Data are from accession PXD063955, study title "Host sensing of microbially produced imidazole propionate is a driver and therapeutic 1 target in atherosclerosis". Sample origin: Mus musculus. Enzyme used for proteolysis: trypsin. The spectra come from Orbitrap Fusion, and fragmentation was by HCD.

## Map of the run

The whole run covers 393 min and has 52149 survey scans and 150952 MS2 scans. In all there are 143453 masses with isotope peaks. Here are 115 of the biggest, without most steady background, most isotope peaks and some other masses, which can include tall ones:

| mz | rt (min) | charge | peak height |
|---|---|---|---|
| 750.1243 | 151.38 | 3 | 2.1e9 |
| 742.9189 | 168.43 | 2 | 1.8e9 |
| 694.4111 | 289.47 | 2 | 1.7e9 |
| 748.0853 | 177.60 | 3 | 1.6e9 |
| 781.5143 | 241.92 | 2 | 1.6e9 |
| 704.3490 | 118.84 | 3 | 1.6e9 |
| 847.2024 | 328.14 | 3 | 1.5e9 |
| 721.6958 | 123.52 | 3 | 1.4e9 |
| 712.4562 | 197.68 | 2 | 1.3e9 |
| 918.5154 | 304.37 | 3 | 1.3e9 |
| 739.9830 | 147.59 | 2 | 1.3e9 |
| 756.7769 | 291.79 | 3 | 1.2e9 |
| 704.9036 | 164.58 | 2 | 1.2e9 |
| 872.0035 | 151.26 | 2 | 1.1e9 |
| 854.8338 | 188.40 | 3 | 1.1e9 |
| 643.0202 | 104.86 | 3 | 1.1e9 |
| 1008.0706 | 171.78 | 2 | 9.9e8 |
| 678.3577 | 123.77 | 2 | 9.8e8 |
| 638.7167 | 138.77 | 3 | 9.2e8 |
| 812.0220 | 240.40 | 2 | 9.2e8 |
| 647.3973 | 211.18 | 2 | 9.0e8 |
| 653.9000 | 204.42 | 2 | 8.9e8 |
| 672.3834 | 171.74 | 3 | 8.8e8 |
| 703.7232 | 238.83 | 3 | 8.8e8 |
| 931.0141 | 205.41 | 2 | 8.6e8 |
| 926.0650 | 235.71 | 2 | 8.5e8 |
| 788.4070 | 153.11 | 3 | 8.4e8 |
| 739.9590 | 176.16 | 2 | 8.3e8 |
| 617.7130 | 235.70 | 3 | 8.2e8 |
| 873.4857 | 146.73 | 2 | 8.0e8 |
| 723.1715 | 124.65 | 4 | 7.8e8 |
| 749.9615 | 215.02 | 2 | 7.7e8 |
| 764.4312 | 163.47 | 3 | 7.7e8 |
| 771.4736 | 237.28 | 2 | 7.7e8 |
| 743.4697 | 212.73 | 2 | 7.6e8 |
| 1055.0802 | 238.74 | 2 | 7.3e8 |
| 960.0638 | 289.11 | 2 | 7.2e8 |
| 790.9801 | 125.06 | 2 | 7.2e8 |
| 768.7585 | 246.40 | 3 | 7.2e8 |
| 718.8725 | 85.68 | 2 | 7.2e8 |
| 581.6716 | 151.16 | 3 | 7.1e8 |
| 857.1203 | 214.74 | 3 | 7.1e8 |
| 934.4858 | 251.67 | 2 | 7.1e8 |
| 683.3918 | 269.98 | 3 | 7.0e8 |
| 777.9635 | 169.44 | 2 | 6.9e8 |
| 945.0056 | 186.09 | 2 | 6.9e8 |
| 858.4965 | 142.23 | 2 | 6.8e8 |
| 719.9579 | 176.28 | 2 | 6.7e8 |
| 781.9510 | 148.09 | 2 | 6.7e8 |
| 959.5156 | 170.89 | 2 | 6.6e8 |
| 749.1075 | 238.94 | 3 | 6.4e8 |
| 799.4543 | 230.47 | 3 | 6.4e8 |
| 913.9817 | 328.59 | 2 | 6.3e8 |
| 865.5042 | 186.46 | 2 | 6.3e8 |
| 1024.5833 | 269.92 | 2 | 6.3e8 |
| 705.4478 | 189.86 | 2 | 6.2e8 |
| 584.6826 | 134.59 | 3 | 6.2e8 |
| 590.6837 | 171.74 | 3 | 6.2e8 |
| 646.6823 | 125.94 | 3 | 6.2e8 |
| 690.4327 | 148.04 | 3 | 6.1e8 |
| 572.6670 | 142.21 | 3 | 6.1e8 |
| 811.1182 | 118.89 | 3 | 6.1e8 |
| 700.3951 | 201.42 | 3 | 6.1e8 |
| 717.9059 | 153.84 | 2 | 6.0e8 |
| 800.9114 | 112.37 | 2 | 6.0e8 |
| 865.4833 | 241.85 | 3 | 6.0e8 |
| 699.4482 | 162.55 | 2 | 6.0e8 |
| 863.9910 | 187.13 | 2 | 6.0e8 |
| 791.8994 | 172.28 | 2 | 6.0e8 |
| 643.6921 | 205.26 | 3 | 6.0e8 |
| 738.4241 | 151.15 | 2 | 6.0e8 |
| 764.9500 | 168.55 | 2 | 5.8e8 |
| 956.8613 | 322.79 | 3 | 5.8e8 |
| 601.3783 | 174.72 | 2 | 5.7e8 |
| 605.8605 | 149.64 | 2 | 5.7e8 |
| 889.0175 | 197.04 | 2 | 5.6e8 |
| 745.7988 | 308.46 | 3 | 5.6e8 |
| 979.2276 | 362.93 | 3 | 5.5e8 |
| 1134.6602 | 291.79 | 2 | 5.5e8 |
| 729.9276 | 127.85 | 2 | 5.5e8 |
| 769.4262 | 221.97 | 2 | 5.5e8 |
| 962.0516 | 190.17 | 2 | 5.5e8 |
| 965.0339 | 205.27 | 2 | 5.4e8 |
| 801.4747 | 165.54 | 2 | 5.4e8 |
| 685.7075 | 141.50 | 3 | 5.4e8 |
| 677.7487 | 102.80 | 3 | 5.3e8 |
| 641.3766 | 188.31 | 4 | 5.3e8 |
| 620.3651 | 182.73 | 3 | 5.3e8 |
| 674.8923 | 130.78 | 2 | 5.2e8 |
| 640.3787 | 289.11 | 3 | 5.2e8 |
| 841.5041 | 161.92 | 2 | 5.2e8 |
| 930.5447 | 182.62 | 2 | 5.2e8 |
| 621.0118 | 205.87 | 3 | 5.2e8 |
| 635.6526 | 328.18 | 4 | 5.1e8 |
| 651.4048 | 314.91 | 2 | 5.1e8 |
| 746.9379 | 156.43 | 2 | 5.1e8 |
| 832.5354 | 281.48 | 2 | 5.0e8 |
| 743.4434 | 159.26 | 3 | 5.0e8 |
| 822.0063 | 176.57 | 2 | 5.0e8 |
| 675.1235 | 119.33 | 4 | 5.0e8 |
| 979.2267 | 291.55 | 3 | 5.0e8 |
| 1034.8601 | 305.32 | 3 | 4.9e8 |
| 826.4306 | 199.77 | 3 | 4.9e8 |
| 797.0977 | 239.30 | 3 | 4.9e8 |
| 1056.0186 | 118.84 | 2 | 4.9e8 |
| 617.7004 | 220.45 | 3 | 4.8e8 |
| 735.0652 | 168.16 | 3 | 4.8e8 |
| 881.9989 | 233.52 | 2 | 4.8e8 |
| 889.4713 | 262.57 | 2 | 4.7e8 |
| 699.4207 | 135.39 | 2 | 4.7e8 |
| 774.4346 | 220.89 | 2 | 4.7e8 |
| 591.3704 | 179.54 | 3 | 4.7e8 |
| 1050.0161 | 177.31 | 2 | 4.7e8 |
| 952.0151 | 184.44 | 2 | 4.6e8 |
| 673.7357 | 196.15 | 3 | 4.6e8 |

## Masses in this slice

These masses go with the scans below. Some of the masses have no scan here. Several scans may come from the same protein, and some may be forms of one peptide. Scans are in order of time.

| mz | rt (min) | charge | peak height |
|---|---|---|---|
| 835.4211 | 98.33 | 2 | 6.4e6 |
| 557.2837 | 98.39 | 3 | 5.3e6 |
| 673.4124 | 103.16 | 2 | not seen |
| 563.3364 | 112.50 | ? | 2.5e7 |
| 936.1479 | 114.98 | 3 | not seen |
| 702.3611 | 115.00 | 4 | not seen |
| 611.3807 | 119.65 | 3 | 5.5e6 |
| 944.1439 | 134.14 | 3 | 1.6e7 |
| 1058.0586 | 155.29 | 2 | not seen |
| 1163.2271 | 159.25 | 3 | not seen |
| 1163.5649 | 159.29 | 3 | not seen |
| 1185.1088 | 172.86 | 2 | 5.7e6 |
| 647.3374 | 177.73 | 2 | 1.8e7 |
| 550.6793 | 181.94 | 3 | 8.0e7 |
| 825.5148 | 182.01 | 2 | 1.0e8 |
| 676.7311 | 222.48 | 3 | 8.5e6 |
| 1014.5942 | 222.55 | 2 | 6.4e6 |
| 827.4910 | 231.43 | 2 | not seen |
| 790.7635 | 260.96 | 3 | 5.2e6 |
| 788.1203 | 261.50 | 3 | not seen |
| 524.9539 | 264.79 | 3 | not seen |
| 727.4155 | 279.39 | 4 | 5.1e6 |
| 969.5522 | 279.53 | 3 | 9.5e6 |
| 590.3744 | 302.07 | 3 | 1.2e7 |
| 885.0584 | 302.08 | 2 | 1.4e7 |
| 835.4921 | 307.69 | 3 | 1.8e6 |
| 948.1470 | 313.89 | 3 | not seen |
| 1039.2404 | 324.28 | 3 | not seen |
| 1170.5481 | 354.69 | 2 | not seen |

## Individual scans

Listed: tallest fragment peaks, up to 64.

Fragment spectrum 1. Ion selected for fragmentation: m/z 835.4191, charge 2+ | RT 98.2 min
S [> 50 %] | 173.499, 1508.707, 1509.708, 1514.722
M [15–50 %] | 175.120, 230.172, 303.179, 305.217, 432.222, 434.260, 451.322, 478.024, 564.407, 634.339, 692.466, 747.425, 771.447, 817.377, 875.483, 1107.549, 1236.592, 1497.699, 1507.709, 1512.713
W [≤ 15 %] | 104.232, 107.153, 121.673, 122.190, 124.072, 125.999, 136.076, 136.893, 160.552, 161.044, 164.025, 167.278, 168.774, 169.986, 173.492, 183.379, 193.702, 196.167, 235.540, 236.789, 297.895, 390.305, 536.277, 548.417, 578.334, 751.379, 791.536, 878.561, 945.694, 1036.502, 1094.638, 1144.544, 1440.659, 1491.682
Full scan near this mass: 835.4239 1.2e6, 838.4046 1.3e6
Assigned peaks:
y1+: 175.120
y2+: 303.179
cleaved tag: 305.217
y3+: 432.222
b1+: 434.260
b3+: 634.339
b4+: 747.425
b5+: 875.483
y9+: 1107.549
y10+: 1236.592
Suggested sequence: (+304.21)-EEAIQFSEEQR
Conf.: very strong
Protein: X-ray repair cross-complementing protein 5 (Xrcc5, P27641)

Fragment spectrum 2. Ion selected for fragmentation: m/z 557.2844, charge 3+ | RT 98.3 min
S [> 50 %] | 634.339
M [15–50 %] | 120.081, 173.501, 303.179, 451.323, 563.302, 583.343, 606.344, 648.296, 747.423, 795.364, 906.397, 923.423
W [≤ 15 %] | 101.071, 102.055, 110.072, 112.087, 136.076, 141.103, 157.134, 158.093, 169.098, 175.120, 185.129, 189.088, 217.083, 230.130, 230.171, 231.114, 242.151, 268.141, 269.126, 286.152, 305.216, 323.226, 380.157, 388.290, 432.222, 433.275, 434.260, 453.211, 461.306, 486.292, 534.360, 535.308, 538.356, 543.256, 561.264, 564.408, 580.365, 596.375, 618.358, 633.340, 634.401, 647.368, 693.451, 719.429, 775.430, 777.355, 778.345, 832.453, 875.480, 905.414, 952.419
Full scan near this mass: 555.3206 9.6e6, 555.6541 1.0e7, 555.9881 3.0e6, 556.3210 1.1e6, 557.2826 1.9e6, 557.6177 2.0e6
The same neutral mass as scan 1, at another charge and at about the same time. Shared peaks include that scan's b1+, b3+, b4+, b5+, y1+, y2+ and y3+.
Assigned peaks:
imm Q: 101.071
imm E: 102.055
imm R-NH3: 112.087
imm F: 120.081
int. AI-CO: 157.134
y1-NH3+: 158.093
y1+: 175.120
int. AI: 185.129
int. SE-CO: 189.088
int. SE: 217.083
int. IQ: 242.151
y2-NH3+: 286.152
y2+: 303.179
cleaved tag: 305.216
y3+: 432.222
b1+: 434.260
y7-H2O++: 453.211
a2+: 535.308
y4-H2O+: 543.256
y4+: 561.264
b2+: 563.302
a3+: 606.344
b3+: 634.339
y5+: 648.296
a4+: 719.429
b4+: 747.423
y6-H2O+: 777.355
y6-NH3+: 778.345
y6+: 795.364
b5+: 875.480
y7-H2O+: 905.414
y7-NH3+: 906.397
y7+: 923.423
Suggested sequence: (+304.21)-EEAIQFSEEQR
Conf.: very strong
Protein: X-ray repair cross-complementing protein 5 (Xrcc5, P27641)

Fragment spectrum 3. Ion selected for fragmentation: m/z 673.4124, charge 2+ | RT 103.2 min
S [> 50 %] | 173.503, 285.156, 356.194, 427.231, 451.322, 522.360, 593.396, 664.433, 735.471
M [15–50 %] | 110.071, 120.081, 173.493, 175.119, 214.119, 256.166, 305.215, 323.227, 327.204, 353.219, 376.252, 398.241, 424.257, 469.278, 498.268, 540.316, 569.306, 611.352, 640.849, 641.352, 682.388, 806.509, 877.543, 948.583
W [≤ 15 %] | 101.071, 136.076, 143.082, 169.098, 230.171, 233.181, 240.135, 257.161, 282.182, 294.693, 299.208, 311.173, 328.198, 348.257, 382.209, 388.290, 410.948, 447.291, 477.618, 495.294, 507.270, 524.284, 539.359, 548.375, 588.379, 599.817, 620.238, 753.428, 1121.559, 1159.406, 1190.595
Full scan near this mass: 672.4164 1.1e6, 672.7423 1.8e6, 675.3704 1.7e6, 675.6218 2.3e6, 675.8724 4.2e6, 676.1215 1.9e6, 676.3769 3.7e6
Assigned peaks:
b2+: 143.082
int. AAA: 214.119
b3+: 256.166
int. AAAA: 285.156
a4+: 299.208
cleaved tag: 305.215
b4+: 327.204
b5+: 398.241
y1+: 451.322
b6+: 469.278
y2+: 522.360
b7+: 540.316
y3+: 593.396
b8+: 611.352
y4+: 664.433
b9+: 682.388
y5+: 735.471
b10+: 753.428
y6+: 806.509
y7+: 877.543
y8+: 948.583
Suggested sequence: AAIAAAAAAAAAK(+304.21)
Conf.: very strong
Protein: Large ribosomal subunit protein eL14 (Rpl14, Q9CR57)

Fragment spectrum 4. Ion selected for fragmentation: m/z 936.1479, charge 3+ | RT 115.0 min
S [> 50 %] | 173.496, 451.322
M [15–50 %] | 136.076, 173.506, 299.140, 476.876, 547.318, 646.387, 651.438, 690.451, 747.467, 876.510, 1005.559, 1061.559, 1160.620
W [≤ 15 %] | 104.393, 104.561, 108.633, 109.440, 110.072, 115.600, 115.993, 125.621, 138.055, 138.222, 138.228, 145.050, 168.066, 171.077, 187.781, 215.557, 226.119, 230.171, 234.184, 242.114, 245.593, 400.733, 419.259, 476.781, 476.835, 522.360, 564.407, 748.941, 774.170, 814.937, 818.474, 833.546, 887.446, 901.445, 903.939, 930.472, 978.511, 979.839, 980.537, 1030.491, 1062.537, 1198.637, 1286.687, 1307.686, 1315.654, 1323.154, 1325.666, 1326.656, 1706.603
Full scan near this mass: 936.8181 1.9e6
Assigned peaks:
imm H: 110.072
int. GPA: 226.119
b1+: 419.259
y1+: 451.322
y2+: 522.360
b2+: 547.318
b3+: 646.387
y4+: 690.451
y5+: 747.467
b5+: 818.474
y6+: 876.510
b13++: 901.445
precursor-NH3+++: 930.472
y7+: 1005.559
b15++: 1030.491
b7+: 1061.559
b8+: 1160.620
b9+: 1307.686
Suggested sequence: (+304.21)-NQVTAQDVFQDNHEEGPAAK(+304.21)
Conf.: very strong
Protein: X-ray repair cross-complementing protein 5 (Xrcc5, P27641)

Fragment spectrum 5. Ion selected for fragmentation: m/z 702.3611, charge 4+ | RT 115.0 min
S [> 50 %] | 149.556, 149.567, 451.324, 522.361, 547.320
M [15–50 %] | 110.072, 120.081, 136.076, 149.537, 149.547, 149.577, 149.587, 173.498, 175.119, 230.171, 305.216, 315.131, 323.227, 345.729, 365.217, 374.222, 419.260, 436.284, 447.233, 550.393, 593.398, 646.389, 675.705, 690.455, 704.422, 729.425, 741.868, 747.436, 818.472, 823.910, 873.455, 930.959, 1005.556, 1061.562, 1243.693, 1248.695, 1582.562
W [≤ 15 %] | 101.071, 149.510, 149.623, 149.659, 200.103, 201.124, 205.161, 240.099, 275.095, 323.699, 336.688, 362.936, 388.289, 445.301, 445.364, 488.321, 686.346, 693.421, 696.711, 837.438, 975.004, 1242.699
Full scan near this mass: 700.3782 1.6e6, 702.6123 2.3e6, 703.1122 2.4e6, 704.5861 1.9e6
The same neutral mass as scan 4, in a different charge state and at about the same time. The peaks in common include scan 4's b2+, b3+, b5+, b7+, y1+, y2+, y4+ and y7+.
Assigned peaks:
imm Q: 101.071
imm H: 110.072
imm F: 120.081
int. AQ: 200.103
int. VT: 201.124
cleaved tag: 305.216
int. AQD: 315.131
y4++: 345.729
b1+: 419.260
y1+: 451.324
y2+: 522.361
b2+: 547.320
y3+: 593.398
b3+: 646.389
y10++: 686.346
y4+: 690.455
b4-H2O+: 729.425
y11-NH3++: 741.868
b4+: 747.436
b5+: 818.472
y12++: 823.910
y13++: 873.455
y14++: 930.959
y7+: 1005.556
b7+: 1061.562
Suggested sequence: (+304.21)-NQVTAQDVFQDNHEEGPAAK(+304.21)
Conf.: very strong
Protein: X-ray repair cross-complementing protein 5 (Xrcc5, P27641)

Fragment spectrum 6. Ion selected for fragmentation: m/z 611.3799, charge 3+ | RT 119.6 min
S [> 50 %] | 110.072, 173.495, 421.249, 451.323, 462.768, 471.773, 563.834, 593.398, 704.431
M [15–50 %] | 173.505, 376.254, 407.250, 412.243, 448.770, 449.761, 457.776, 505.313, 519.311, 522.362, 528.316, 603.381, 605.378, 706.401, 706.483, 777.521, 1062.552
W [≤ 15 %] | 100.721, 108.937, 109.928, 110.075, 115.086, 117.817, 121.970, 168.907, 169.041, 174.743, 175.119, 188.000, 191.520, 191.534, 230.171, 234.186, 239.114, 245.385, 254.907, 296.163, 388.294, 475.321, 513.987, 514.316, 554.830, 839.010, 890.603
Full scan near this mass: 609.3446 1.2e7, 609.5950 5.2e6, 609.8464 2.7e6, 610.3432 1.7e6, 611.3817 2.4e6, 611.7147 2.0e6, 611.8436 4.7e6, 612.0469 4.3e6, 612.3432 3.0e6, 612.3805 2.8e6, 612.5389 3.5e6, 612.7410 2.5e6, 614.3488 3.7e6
Assigned peaks:
imm H: 110.072
int. TH: 239.114
b1+: 376.254
b6-H2O++: 412.243
b6++: 421.249
y1+: 451.323
b7-H2O++: 462.768
b7++: 471.773
b2+: 475.321
b8-H2O++: 519.311
y2+: 522.362
b8++: 528.316
b9-H2O++: 554.830
b9++: 563.834
y3+: 593.398
b4+: 603.381
precursor-H2O+++: 605.378
b5+: 704.431
y4+: 706.483
y5+: 777.521
y6+: 890.603
Suggested sequence: (+304.21)-AVAGTHTLALAAK(+304.21)
Conf.: very strong
Protein: Translation initiation factor eIF2B subunit beta (Eif2b2, Q99LD9)

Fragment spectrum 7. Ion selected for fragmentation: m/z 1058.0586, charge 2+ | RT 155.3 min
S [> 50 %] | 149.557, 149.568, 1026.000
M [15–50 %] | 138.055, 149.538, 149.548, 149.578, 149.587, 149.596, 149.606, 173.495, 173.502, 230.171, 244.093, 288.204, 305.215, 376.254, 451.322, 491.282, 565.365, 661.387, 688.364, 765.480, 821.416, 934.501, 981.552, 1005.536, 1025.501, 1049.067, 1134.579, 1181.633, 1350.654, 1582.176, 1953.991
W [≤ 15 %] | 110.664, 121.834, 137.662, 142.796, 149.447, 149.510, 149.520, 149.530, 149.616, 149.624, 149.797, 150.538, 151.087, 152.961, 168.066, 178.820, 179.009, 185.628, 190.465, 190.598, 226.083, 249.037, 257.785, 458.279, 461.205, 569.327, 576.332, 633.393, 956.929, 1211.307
Assigned peaks:
cleaved tag: 305.215
b1+: 376.254
y1+: 451.322
b2+: 491.282
y2+: 565.365
a4+: 633.393
b4+: 661.387
y4+: 765.480
b5+: 821.416
b6+: 934.501
y6+: 981.552
b7+: 1005.536
precursor-H2O++: 1049.067
b8+: 1134.579
y8+: 1181.633
b10+: 1350.654
Suggested sequence: (+304.21)-ADGLC(+57.02)LAESETVNK(+304.21)
Conf.: strong
Protein: Ankyrin repeat and LEM domain-containing protein 2 (Ankle2, Q6P1H6)

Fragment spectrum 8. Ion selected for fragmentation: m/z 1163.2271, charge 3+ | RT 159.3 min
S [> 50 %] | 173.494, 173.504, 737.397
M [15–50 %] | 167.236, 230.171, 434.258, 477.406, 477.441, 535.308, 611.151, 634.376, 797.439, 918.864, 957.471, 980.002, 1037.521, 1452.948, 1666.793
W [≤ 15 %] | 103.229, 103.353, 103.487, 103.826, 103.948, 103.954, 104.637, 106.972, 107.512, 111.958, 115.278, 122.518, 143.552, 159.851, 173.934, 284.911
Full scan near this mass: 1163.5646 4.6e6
Assigned peaks:
b1+: 434.258
b2+: 535.308
b3+: 634.376
y6+: 737.397
b4+: 797.439
b5+: 957.471
y14++: 980.002
y15++: 1037.521
Suggested sequence: (+304.21)-ETVYC(+57.02)LNDDDETEVSK(+304.21)EDTIQGYR
Conf.: strong
Protein: X-ray repair cross-complementing protein 5 (Xrcc5, P27641)

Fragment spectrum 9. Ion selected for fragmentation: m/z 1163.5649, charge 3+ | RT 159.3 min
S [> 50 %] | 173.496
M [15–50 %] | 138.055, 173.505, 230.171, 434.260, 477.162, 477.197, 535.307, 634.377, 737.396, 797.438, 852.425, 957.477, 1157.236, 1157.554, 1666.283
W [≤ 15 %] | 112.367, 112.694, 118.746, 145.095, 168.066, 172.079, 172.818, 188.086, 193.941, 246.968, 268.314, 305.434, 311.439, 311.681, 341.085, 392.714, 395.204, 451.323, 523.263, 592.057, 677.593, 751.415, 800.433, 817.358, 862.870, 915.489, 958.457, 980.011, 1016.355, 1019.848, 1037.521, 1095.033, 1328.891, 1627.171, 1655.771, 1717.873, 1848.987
Assigned peaks:
y3+: 395.204
b1+: 434.260
y4+: 523.263
b2+: 535.307
b3+: 634.377
y6+: 737.396
b4+: 797.438
y11++: 800.433
y7+: 852.425
y13++: 915.489
b5+: 957.477
y14++: 980.011
y15++: 1037.521
y16++: 1095.033
precursor-H2O+++: 1157.236
precursor-NH3+++: 1157.554
Suggested sequence: (+304.21)-ETVYC(+57.02)LNDDDETEVSK(+304.21)EDTIQGYR at M+1
Conf.: strong
Protein: X-ray repair cross-complementing protein 5 (Xrcc5, P27641)

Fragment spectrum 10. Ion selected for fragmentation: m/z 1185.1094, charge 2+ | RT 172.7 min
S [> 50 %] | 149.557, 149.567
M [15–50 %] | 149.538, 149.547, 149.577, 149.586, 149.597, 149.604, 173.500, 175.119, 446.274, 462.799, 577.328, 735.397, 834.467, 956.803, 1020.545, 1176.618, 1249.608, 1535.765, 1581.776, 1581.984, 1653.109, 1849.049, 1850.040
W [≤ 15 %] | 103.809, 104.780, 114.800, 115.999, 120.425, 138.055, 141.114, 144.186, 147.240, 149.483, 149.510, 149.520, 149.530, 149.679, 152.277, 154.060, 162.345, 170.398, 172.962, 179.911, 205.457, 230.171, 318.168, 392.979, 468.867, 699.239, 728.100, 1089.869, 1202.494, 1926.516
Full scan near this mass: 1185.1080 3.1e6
Assigned peaks: none made
Suggested sequence: none found
Several fragments fit a peptide of similar m/z: (+304.21)-GTNTGVWVGVSGSEASEALSR (2+), giving y1+ 175.119, y4+ 446.274, b3+ 577.328, b5+ 735.397, b6+ 834.467, b7+ 1020.545, y13+ 1249.608

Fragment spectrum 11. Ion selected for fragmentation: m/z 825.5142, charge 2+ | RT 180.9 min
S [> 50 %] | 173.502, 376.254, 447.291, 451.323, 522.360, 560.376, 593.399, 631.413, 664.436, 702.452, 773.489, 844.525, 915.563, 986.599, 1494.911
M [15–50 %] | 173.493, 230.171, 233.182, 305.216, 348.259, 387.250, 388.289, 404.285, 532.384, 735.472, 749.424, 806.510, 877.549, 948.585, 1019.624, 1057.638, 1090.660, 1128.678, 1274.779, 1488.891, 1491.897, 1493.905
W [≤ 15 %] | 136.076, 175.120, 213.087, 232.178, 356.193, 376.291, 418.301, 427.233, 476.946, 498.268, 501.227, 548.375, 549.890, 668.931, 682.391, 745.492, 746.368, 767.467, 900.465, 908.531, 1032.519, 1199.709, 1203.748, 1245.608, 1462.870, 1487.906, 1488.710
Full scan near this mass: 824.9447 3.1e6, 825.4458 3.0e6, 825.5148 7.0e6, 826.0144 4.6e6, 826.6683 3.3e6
Compared with scan 3, the neutral mass is about 304.20 Da heavier. The peaks in common include that scan's y1+, y2+, y3+, y4+, y5+, y6+, y7+ and y8+. Shifted by that mass: that scan's b2+ to 447.291, b3+ to 560.376, b4+ to 631.413, b5+ to 702.452, b6+ to 773.489.
Assigned peaks:
cleaved tag: 305.216
a1+: 348.259
b1+: 376.254
b2+: 447.291
y1+: 451.323
y2+: 522.360
a3+: 532.384
b3+: 560.376
y3+: 593.399
b4+: 631.413
y4+: 664.436
b5+: 702.452
y5+: 735.472
a6+: 745.492
b6+: 773.489
y6+: 806.510
b7+: 844.525
y7+: 877.549
b8+: 915.563
y8+: 948.585
b9+: 986.599
y9+: 1019.624
b10+: 1057.638
y10+: 1090.660
b11+: 1128.678
b12+: 1199.709
y11+: 1203.748
y12+: 1274.779
Suggested sequence: (+304.21)-AAIAAAAAAAAAK(+304.21)
Conf.: very strong
Protein: Large ribosomal subunit protein eL14 (Rpl14, Q9CR57)

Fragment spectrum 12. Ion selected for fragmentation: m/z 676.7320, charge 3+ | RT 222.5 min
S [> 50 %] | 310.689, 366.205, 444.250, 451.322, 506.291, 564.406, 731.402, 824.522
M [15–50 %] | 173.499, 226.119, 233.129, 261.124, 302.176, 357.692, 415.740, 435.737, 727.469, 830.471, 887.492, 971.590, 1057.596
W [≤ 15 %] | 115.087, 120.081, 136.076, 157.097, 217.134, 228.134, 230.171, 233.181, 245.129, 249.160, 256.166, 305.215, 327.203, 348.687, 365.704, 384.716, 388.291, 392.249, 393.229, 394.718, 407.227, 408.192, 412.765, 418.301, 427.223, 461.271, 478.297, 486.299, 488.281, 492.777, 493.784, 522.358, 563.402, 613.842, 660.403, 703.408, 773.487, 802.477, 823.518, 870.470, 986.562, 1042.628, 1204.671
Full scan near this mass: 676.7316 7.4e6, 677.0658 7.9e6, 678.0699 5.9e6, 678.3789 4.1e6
Assigned peaks:
imm F: 120.081
imm Y: 136.076
int. VG: 157.097
int. FP-CO: 217.134
int. PQ: 226.119
int. QV: 228.134
int. PY-CO: 233.129
int. FP: 245.129
int. VGV: 256.166
int. PY: 261.124
cleaved tag: 305.215
int. VGVA: 327.203
b1+: 392.249
int. FPY: 408.192
y4++: 412.765
y1+: 451.322
a2+: 478.297
y5++: 486.299
b2-H2O+: 488.281
b2+: 506.291
y2+: 564.406
a4+: 703.408
y3+: 727.469
b4+: 731.402
a5+: 802.477
y4+: 824.522
b5+: 830.471
b6-NH3+: 870.470
b6+: 887.492
y5+: 971.590
b7+: 986.562
y6+: 1042.628
b8+: 1057.596
b9+: 1204.671
Suggested sequence: (+304.21)-SNPQVGVAFPYIK(+304.21)
Conf.: very strong
Protein: X-ray repair cross-complementing protein 5 (Xrcc5, P27641)

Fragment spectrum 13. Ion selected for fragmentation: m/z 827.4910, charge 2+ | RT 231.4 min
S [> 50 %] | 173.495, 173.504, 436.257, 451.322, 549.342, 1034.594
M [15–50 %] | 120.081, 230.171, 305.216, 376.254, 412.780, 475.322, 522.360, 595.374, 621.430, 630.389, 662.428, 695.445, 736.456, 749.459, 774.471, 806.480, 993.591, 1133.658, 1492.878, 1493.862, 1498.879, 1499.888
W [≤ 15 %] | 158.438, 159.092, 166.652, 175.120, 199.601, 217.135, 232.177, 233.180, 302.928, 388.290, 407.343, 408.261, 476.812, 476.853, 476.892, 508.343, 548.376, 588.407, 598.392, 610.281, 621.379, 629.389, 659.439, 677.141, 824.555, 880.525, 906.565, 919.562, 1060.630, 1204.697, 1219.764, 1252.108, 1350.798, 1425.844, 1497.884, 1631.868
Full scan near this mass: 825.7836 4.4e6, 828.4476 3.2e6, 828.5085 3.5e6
Assigned peaks:
imm W: 159.092
cleaved tag: 305.216
b1+: 376.254
y1+: 451.322
b2+: 475.322
y2+: 508.343
b3+: 588.407
y3+: 595.374
b4+: 659.439
b5+: 774.471
y5+: 880.525
Suggested sequence: (+304.21)-AVLADWVSGK(+304.21)
Conf.: strong
Protein: Guanine nucleotide-binding protein-like 3-like protein (Gnl3l, Q6PGG6)

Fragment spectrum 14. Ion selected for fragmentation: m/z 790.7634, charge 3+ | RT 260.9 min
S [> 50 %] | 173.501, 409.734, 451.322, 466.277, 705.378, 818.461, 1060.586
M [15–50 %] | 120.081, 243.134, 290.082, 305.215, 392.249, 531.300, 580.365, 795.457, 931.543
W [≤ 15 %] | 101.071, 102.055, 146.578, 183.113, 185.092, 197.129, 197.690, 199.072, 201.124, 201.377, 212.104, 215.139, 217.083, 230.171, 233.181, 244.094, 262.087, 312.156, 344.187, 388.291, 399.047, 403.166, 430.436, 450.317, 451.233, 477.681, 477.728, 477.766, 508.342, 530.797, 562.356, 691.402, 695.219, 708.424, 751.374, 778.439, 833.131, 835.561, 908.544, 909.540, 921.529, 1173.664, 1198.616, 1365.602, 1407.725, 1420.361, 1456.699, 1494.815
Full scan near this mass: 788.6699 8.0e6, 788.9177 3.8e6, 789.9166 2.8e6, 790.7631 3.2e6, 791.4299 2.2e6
Assigned peaks:
imm Q: 101.071
imm E: 102.055
int. LS-H2O: 183.113
int. PS: 185.092
int. SE-H2O: 199.072
int. LS: 201.124
int. EL-CO: 215.139
int. SE: 217.083
int. EL: 243.134
int. C(+57.02)E-CO: 262.087
int. C(+57.02)E: 290.082
cleaved tag: 305.215
b1+: 392.249
int. EIC(+57.02): 403.166
y1+: 451.322
y2-H2O+: 562.356
y2+: 580.365
y3-NH3+: 691.402
b4+: 705.378
y3+: 708.424
y4+: 795.457
b5+: 818.461
y5+: 908.544
y5+ iso1: 909.540
b6+: 931.543
b7+: 1060.586
b8+: 1173.664
Suggested sequence: (+304.21)-SPSELLEIC(+57.02)ELSQEK(+304.21)
Conf.: very strong
Protein: N-lysine methyltransferase SMYD2 (Smyd2, Q8R5A0)

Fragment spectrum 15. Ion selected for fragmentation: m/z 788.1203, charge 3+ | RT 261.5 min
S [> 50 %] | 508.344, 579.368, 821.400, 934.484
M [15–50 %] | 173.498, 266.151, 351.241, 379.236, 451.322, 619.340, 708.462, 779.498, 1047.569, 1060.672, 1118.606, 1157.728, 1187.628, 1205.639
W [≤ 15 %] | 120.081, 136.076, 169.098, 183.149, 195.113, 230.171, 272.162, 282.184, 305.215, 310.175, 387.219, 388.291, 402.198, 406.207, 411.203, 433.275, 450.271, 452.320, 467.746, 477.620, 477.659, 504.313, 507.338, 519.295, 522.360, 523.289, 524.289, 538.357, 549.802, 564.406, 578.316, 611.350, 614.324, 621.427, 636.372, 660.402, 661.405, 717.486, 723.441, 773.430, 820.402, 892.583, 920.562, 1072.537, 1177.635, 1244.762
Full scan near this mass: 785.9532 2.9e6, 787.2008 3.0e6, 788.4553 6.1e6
Assigned peaks:
int. PA: 169.098
int. PP: 195.113
int. PPA: 266.151
int. LAS: 272.162
int. PAI: 282.184
cleaved tag: 305.215
int. PPAI: 379.236
b2+: 433.275
int. PPAIA: 450.271
y1+: 451.322
b3+: 504.313
y2+: 508.344
y9++: 579.368
b4+: 619.340
y3+: 621.427
y4+: 708.462
y5+: 779.498
b6+: 821.400
y6+: 892.583
b7+: 934.484
b8+: 1047.569
y8+: 1060.672
b9+: 1118.606
y9+: 1157.728
b10-H2O+: 1187.628
b10+: 1205.639
y10+: 1244.762
Suggested sequence: (+304.21)-GAADSDLLASPPAIASLGK(+304.21)
Conf.: very strong
Protein: Ankyrin repeat and LEM domain-containing protein 2 (Ankle2, Q6P1H6)

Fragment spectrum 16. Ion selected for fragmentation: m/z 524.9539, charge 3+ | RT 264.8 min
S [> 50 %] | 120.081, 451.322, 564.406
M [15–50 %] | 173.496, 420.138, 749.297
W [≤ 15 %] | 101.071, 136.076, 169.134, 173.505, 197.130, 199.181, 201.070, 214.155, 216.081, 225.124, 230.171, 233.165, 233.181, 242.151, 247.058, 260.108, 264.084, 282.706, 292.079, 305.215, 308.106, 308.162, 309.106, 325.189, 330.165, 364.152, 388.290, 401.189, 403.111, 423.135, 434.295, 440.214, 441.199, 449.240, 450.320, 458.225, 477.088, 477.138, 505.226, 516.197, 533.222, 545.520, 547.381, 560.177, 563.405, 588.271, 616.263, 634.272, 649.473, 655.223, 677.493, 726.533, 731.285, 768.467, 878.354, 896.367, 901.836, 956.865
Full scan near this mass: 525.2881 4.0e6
Assigned peaks:
imm Q: 101.071
imm F: 120.081
int. QL-CO: 214.155
int. QL: 242.151
int. MQ: 260.108
a2+: 264.084
y2++: 282.706
b2+: 292.079
cleaved tag: 305.215
int. LTD: 330.165
int. TDF: 364.152
b3-NH3+: 403.111
b3+: 420.138
y1-NH3+: 434.295
y1+: 451.322
int. QLTD: 458.225
a4+: 505.226
b4-NH3+: 516.197
b4+: 533.222
y2-NH3+: 547.381
y2+: 564.406
b5-H2O+: 616.263
b5+: 634.272
y3+: 677.493
b6-H2O+: 731.285
b6+: 749.297
b7-H2O+: 878.354
b7+: 896.367
Suggested sequence: C(+57.02)MQLTDFILK(+304.21)
Conf.: very strong
Protein: Large ribosomal subunit protein eL14 (Rpl14, Q9CR57)

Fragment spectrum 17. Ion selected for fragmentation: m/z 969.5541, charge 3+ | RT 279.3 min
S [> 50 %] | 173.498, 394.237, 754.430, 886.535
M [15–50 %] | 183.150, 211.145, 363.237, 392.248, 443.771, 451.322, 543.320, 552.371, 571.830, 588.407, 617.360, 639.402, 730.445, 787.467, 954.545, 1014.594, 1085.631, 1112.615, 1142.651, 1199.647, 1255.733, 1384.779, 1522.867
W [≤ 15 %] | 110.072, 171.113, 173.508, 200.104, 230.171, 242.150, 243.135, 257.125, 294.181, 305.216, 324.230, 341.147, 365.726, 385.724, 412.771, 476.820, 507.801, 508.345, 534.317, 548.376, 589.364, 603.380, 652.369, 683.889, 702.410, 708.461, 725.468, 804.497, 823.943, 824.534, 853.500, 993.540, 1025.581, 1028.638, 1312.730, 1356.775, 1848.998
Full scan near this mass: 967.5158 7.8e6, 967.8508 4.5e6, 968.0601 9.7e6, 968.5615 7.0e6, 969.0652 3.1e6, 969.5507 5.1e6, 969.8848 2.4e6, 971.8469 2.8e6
Assigned peaks:
int. LG: 171.113
int. PI-CO: 183.150
int. QA: 200.104
int. PI: 211.145
int. QL: 242.150
int. LE: 243.135
int. QAG: 257.125
cleaved tag: 305.216
int. PIL: 324.230
b1+: 392.248
y1+: 451.322
y2+: 552.371
a3+: 589.364
b3+: 617.360
y3+: 639.402
b4+: 730.445
y4+: 754.430
b5+: 787.467
y5+: 853.500
b6+: 886.535
y6+: 954.545
b7+: 1014.594
y7+: 1025.581
b8+: 1085.631
y8+: 1112.615
b9+: 1142.651
y9+: 1199.647
b10+: 1255.733
y10+: 1312.730
b11+: 1384.779
y12+: 1522.867
Suggested sequence: (+304.21)-SPQLGVQAGLEPILSSATVDSTK(+304.21)
Conf.: very strong
Protein: Ankyrin repeat and LEM domain-containing protein 2 (Ankle2, Q6P1H6)

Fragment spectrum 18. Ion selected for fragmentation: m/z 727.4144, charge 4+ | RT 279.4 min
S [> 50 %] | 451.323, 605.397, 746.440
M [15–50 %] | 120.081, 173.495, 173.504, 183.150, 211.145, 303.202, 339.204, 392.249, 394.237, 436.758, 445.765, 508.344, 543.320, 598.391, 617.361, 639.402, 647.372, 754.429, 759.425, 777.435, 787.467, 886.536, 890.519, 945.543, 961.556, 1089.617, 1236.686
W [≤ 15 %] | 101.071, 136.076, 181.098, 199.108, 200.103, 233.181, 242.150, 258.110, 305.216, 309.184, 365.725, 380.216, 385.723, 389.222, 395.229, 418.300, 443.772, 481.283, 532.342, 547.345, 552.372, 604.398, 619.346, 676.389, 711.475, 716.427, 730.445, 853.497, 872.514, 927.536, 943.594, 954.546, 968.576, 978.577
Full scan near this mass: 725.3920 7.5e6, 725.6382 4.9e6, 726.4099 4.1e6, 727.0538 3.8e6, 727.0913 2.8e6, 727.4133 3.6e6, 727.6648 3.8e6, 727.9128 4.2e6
Same neutral mass as scan 17, in a different charge state and at about the same time. Shared peaks include scan 17's b5+, b6+, y1+, y2+, y3+, y4+, y5+ and y6+.
Assigned peaks:
imm Q: 101.071
int. AGL: 242.150
cleaved tag: 305.216
int. PQL: 339.204
b1+: 392.249
y1+: 451.323
y2+: 552.372
b3+: 617.361
y3+: 639.402
b4+: 730.445
y4+: 754.429
b5+: 787.467
y5+: 853.497
b6+: 886.536
y6+: 954.546
Suggested sequence: (+304.21)-SPQLGVQAGLEPILSSATVDSTK(+304.21)
Conf.: very strong
Protein: Ankyrin repeat and LEM domain-containing protein 2 (Ankle2, Q6P1H6)

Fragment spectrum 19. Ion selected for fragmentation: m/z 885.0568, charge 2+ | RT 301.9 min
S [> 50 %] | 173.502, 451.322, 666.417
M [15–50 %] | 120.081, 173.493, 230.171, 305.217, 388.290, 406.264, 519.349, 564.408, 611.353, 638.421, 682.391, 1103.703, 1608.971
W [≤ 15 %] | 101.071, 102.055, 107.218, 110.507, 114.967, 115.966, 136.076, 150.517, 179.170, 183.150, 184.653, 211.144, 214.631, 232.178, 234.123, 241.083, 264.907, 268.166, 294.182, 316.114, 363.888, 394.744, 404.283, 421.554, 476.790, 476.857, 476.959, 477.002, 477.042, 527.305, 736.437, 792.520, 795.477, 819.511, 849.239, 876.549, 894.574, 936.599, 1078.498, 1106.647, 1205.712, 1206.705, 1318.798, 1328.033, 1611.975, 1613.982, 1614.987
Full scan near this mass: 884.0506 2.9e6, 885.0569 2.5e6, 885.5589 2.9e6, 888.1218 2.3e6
Assigned peaks:
imm E: 102.055
imm F: 120.081
cleaved tag: 305.217
b1+: 406.264
y1+: 451.322
b2+: 519.349
y2+: 564.408
a3+: 638.421
b3+: 666.417
y4+: 792.520
b5+: 876.549
y7+: 1103.703
b7+: 1106.647
b8+: 1205.712
b9+: 1318.798
Suggested sequence: (+304.21)-TLFPLTEVIK(+304.21)
Conf.: very strong
Protein: X-ray repair cross-complementing protein 5 (Xrcc5, P27641)

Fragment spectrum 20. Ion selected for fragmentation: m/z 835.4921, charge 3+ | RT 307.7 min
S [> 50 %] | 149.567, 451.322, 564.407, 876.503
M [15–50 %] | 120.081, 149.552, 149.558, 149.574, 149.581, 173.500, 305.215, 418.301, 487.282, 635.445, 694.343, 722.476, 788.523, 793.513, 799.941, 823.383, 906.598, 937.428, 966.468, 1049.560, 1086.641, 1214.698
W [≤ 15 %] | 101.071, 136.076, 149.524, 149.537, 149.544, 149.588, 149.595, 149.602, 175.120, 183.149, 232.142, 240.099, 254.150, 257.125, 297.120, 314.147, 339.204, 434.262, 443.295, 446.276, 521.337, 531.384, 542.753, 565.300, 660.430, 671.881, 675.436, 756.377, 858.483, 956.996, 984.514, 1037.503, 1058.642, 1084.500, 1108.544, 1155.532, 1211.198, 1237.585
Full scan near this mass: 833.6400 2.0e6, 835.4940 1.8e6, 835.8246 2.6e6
Assigned peaks:
imm Q: 101.071
int. GQA: 257.125
cleaved tag: 305.215
int. QQG: 314.147
int. PLQ: 339.204
b1+: 418.301
y1+: 451.322
b2+: 531.384
y2+: 564.407
y3+: 635.445
b3+: 660.430
y4+: 722.476
y5+: 793.513
b5+: 876.503
y6+: 906.598
a7+: 1058.642
b7+: 1086.641
b8+: 1214.698
Suggested sequence: (+304.21)-ILETDPLQQGQALASALK(+304.21)
Conf.: very strong
Protein: Guanine nucleotide-binding protein-like 3-like protein (Gnl3l, Q6PGG6)
Probable second peptide in the scan: (+304.21)-EMEENFALEAANYEDTIGR (3+), giving y1+ 175.120, y2+ 232.142, y4+ 446.276, b2+ 565.300, b3+ 694.343, b4+ 823.383, b5+ 937.428, b6+ 1084.500, b7+ 1155.532

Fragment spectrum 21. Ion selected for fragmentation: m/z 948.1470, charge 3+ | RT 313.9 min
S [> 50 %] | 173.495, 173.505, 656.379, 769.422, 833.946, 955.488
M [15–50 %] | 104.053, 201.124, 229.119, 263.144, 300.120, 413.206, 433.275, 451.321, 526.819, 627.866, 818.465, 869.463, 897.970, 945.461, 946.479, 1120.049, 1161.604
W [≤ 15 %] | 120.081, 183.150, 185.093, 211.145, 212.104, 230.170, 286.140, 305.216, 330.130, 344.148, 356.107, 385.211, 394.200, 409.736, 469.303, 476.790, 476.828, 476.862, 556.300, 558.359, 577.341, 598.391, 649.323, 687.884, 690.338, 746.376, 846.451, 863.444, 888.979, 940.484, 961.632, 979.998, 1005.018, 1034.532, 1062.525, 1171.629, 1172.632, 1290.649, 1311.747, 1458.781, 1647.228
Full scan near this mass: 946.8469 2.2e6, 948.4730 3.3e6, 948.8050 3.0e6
Assigned peaks:
imm M: 104.053
int. DL-CO: 201.124
int. DL: 229.119
y2+: 263.144
cleaved tag: 305.216
int. EEA: 330.130
int. DDL: 344.148
b3++: 469.303
b4++: 526.819
b5++: 577.341
b6++: 627.866
b7++: 656.379
b9++: 769.422
b10++: 833.946
b11++: 869.463
b12-H2O++: 888.979
b12++: 897.970
b13-H2O++: 946.479
b13++: 955.488
b14++: 1005.018
b16++: 1120.049
b19++: 1290.649
b7+: 1311.747
Suggested sequence: (+304.21)-AK(+304.21)EDTTGPEEAGDVDDLLDMI
Conf.: very strong
Protein: X-ray repair cross-complementing protein 5 (Xrcc5, P27641)

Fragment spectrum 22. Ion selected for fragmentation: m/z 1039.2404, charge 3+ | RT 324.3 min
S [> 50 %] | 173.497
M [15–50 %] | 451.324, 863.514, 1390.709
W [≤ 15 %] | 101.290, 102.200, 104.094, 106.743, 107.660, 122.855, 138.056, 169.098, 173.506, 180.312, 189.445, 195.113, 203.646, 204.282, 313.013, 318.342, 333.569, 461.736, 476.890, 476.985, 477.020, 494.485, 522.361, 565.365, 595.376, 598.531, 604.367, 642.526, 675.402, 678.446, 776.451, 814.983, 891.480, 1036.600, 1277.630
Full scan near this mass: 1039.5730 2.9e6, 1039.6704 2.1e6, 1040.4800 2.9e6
Assigned peaks:
y1+: 451.324
y2+: 565.365
b3+: 604.367
b4+: 675.402
y3+: 678.446
b5+: 776.451
y12++: 814.983
y13++: 863.514
b6+: 891.480
y6+: 1036.600
b10+: 1277.630
b11+: 1390.709
Suggested sequence: (+304.21)-GLEATN(+0.98)GEEALPPPVSVLTQELNK(+304.21)
Conf.: strong
Protein: Ankyrin repeat and LEM domain-containing protein 2 (Ankle2, Q6P1H6)

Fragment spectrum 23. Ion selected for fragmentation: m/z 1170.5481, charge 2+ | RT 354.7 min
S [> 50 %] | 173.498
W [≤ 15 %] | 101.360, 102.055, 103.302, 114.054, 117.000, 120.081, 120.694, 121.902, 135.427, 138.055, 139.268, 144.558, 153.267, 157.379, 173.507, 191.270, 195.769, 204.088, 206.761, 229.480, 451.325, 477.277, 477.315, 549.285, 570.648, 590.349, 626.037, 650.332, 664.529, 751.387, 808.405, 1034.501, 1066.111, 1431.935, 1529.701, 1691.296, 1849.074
Assigned peaks:
imm E: 102.055
b2+: 549.285
b3+: 650.332
b4+: 751.387
b5+: 808.405
b7+: 1034.501
Suggested sequence: (+304.21)-EDTTGPEEAGDVDDLLDMI at M+1
Conf.: strong
Protein: X-ray repair cross-complementing protein 5 (Xrcc5, P27641)

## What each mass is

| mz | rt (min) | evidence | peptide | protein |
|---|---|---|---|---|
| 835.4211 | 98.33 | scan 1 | (+304.21)-EEAIQFSEEQR | Xrcc5 |
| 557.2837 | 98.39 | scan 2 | (+304.21)-EEAIQFSEEQR | Xrcc5 |
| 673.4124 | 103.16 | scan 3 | AAIAAAAAAAAAK(+304.21) | Rpl14 |
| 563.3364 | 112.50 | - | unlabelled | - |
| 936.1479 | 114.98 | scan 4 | (+304.21)-NQVTAQDVFQDNHEEGPAAK(+304.21) | Xrcc5 |
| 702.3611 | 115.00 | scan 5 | (+304.21)-NQVTAQDVFQDNHEEGPAAK(+304.21) | Xrcc5 |
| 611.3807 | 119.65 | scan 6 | (+304.21)-AVAGTHTLALAAK(+304.21) | Eif2b2 |
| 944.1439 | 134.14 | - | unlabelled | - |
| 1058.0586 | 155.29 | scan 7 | (+304.21)-ADGLC(+57.02)LAESETVNK(+304.21) | Ankle2 |
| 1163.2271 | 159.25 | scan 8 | (+304.21)-ETVYC(+57.02)LNDDDETEVSK(+304.21)EDTIQGYR | Xrcc5 |
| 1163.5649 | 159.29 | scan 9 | (+304.21)-ETVYC(+57.02)LNDDDETEVSK(+304.21)EDTIQGYR at M+1 | Xrcc5 |
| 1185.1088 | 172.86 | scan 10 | unlabelled | - |
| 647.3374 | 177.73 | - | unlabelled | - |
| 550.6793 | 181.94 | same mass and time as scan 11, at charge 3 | (+304.21)-AAIAAAAAAAAAK(+304.21) | Rpl14 |
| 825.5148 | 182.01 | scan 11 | (+304.21)-AAIAAAAAAAAAK(+304.21) | Rpl14 |
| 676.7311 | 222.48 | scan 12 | (+304.21)-SNPQVGVAFPYIK(+304.21) | Xrcc5 |
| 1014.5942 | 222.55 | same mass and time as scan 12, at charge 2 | (+304.21)-SNPQVGVAFPYIK(+304.21) | Xrcc5 |
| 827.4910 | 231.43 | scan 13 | (+304.21)-AVLADWVSGK(+304.21) | Gnl3l |
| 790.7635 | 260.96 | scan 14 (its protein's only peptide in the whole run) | (+304.21)-SPSELLEIC(+57.02)ELSQEK(+304.21) | Smyd2 (rests on one peptide) |
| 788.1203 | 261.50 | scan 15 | (+304.21)-GAADSDLLASPPAIASLGK(+304.21) | Ankle2 |
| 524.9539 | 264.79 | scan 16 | C(+57.02)MQLTDFILK(+304.21) | Rpl14 |
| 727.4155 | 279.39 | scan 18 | (+304.21)-SPQLGVQAGLEPILSSATVDSTK(+304.21) | Ankle2 |
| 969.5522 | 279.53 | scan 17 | (+304.21)-SPQLGVQAGLEPILSSATVDSTK(+304.21) | Ankle2 |
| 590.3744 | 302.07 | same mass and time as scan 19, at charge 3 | (+304.21)-TLFPLTEVIK(+304.21) | Xrcc5 |
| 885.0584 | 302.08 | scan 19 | (+304.21)-TLFPLTEVIK(+304.21) | Xrcc5 |
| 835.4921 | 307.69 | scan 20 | (+304.21)-ILETDPLQQGQALASALK(+304.21) | Gnl3l |
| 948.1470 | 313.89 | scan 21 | (+304.21)-AK(+304.21)EDTTGPEEAGDVDDLLDMI | Xrcc5 |
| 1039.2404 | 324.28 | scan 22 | (+304.21)-GLEATN(+0.98)GEEALPPPVSVLTQELNK(+304.21) | Ankle2 |
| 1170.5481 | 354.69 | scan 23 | (+304.21)-EDTTGPEEAGDVDDLLDMI at M+1 | Xrcc5 |

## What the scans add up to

- Scans 1, 2, 4, 5, 8, 9, 12, 19, 21 and 23: 7 peptides of X-ray repair cross-complementing protein 5 (Xrcc5, P27641). These scans cover residues 292-315, 401-413, 535-544, 547-566, 645-655 and 712-732 of its 732 residues.
- Scans 3, 11 and 16: 2 peptides of Large ribosomal subunit protein eL14 (Rpl14, Q9CR57). These scans cover residues 54-63 and 148-160 of its 217 residues.
- Scans 7, 15, 17, 18 and 22: 4 peptides of Ankyrin repeat and LEM domain-containing protein 2 (Ankle2, Q6P1H6). These scans cover residues 290-303, 727-750, 780-798 and 820-842 of its 964 residues.
- Scans 13 and 20: 2 peptides of Guanine nucleotide-binding protein-like 3-like protein (Gnl3l, Q6PGG6). These scans cover residues 381-390 and 524-541 of its 577 residues.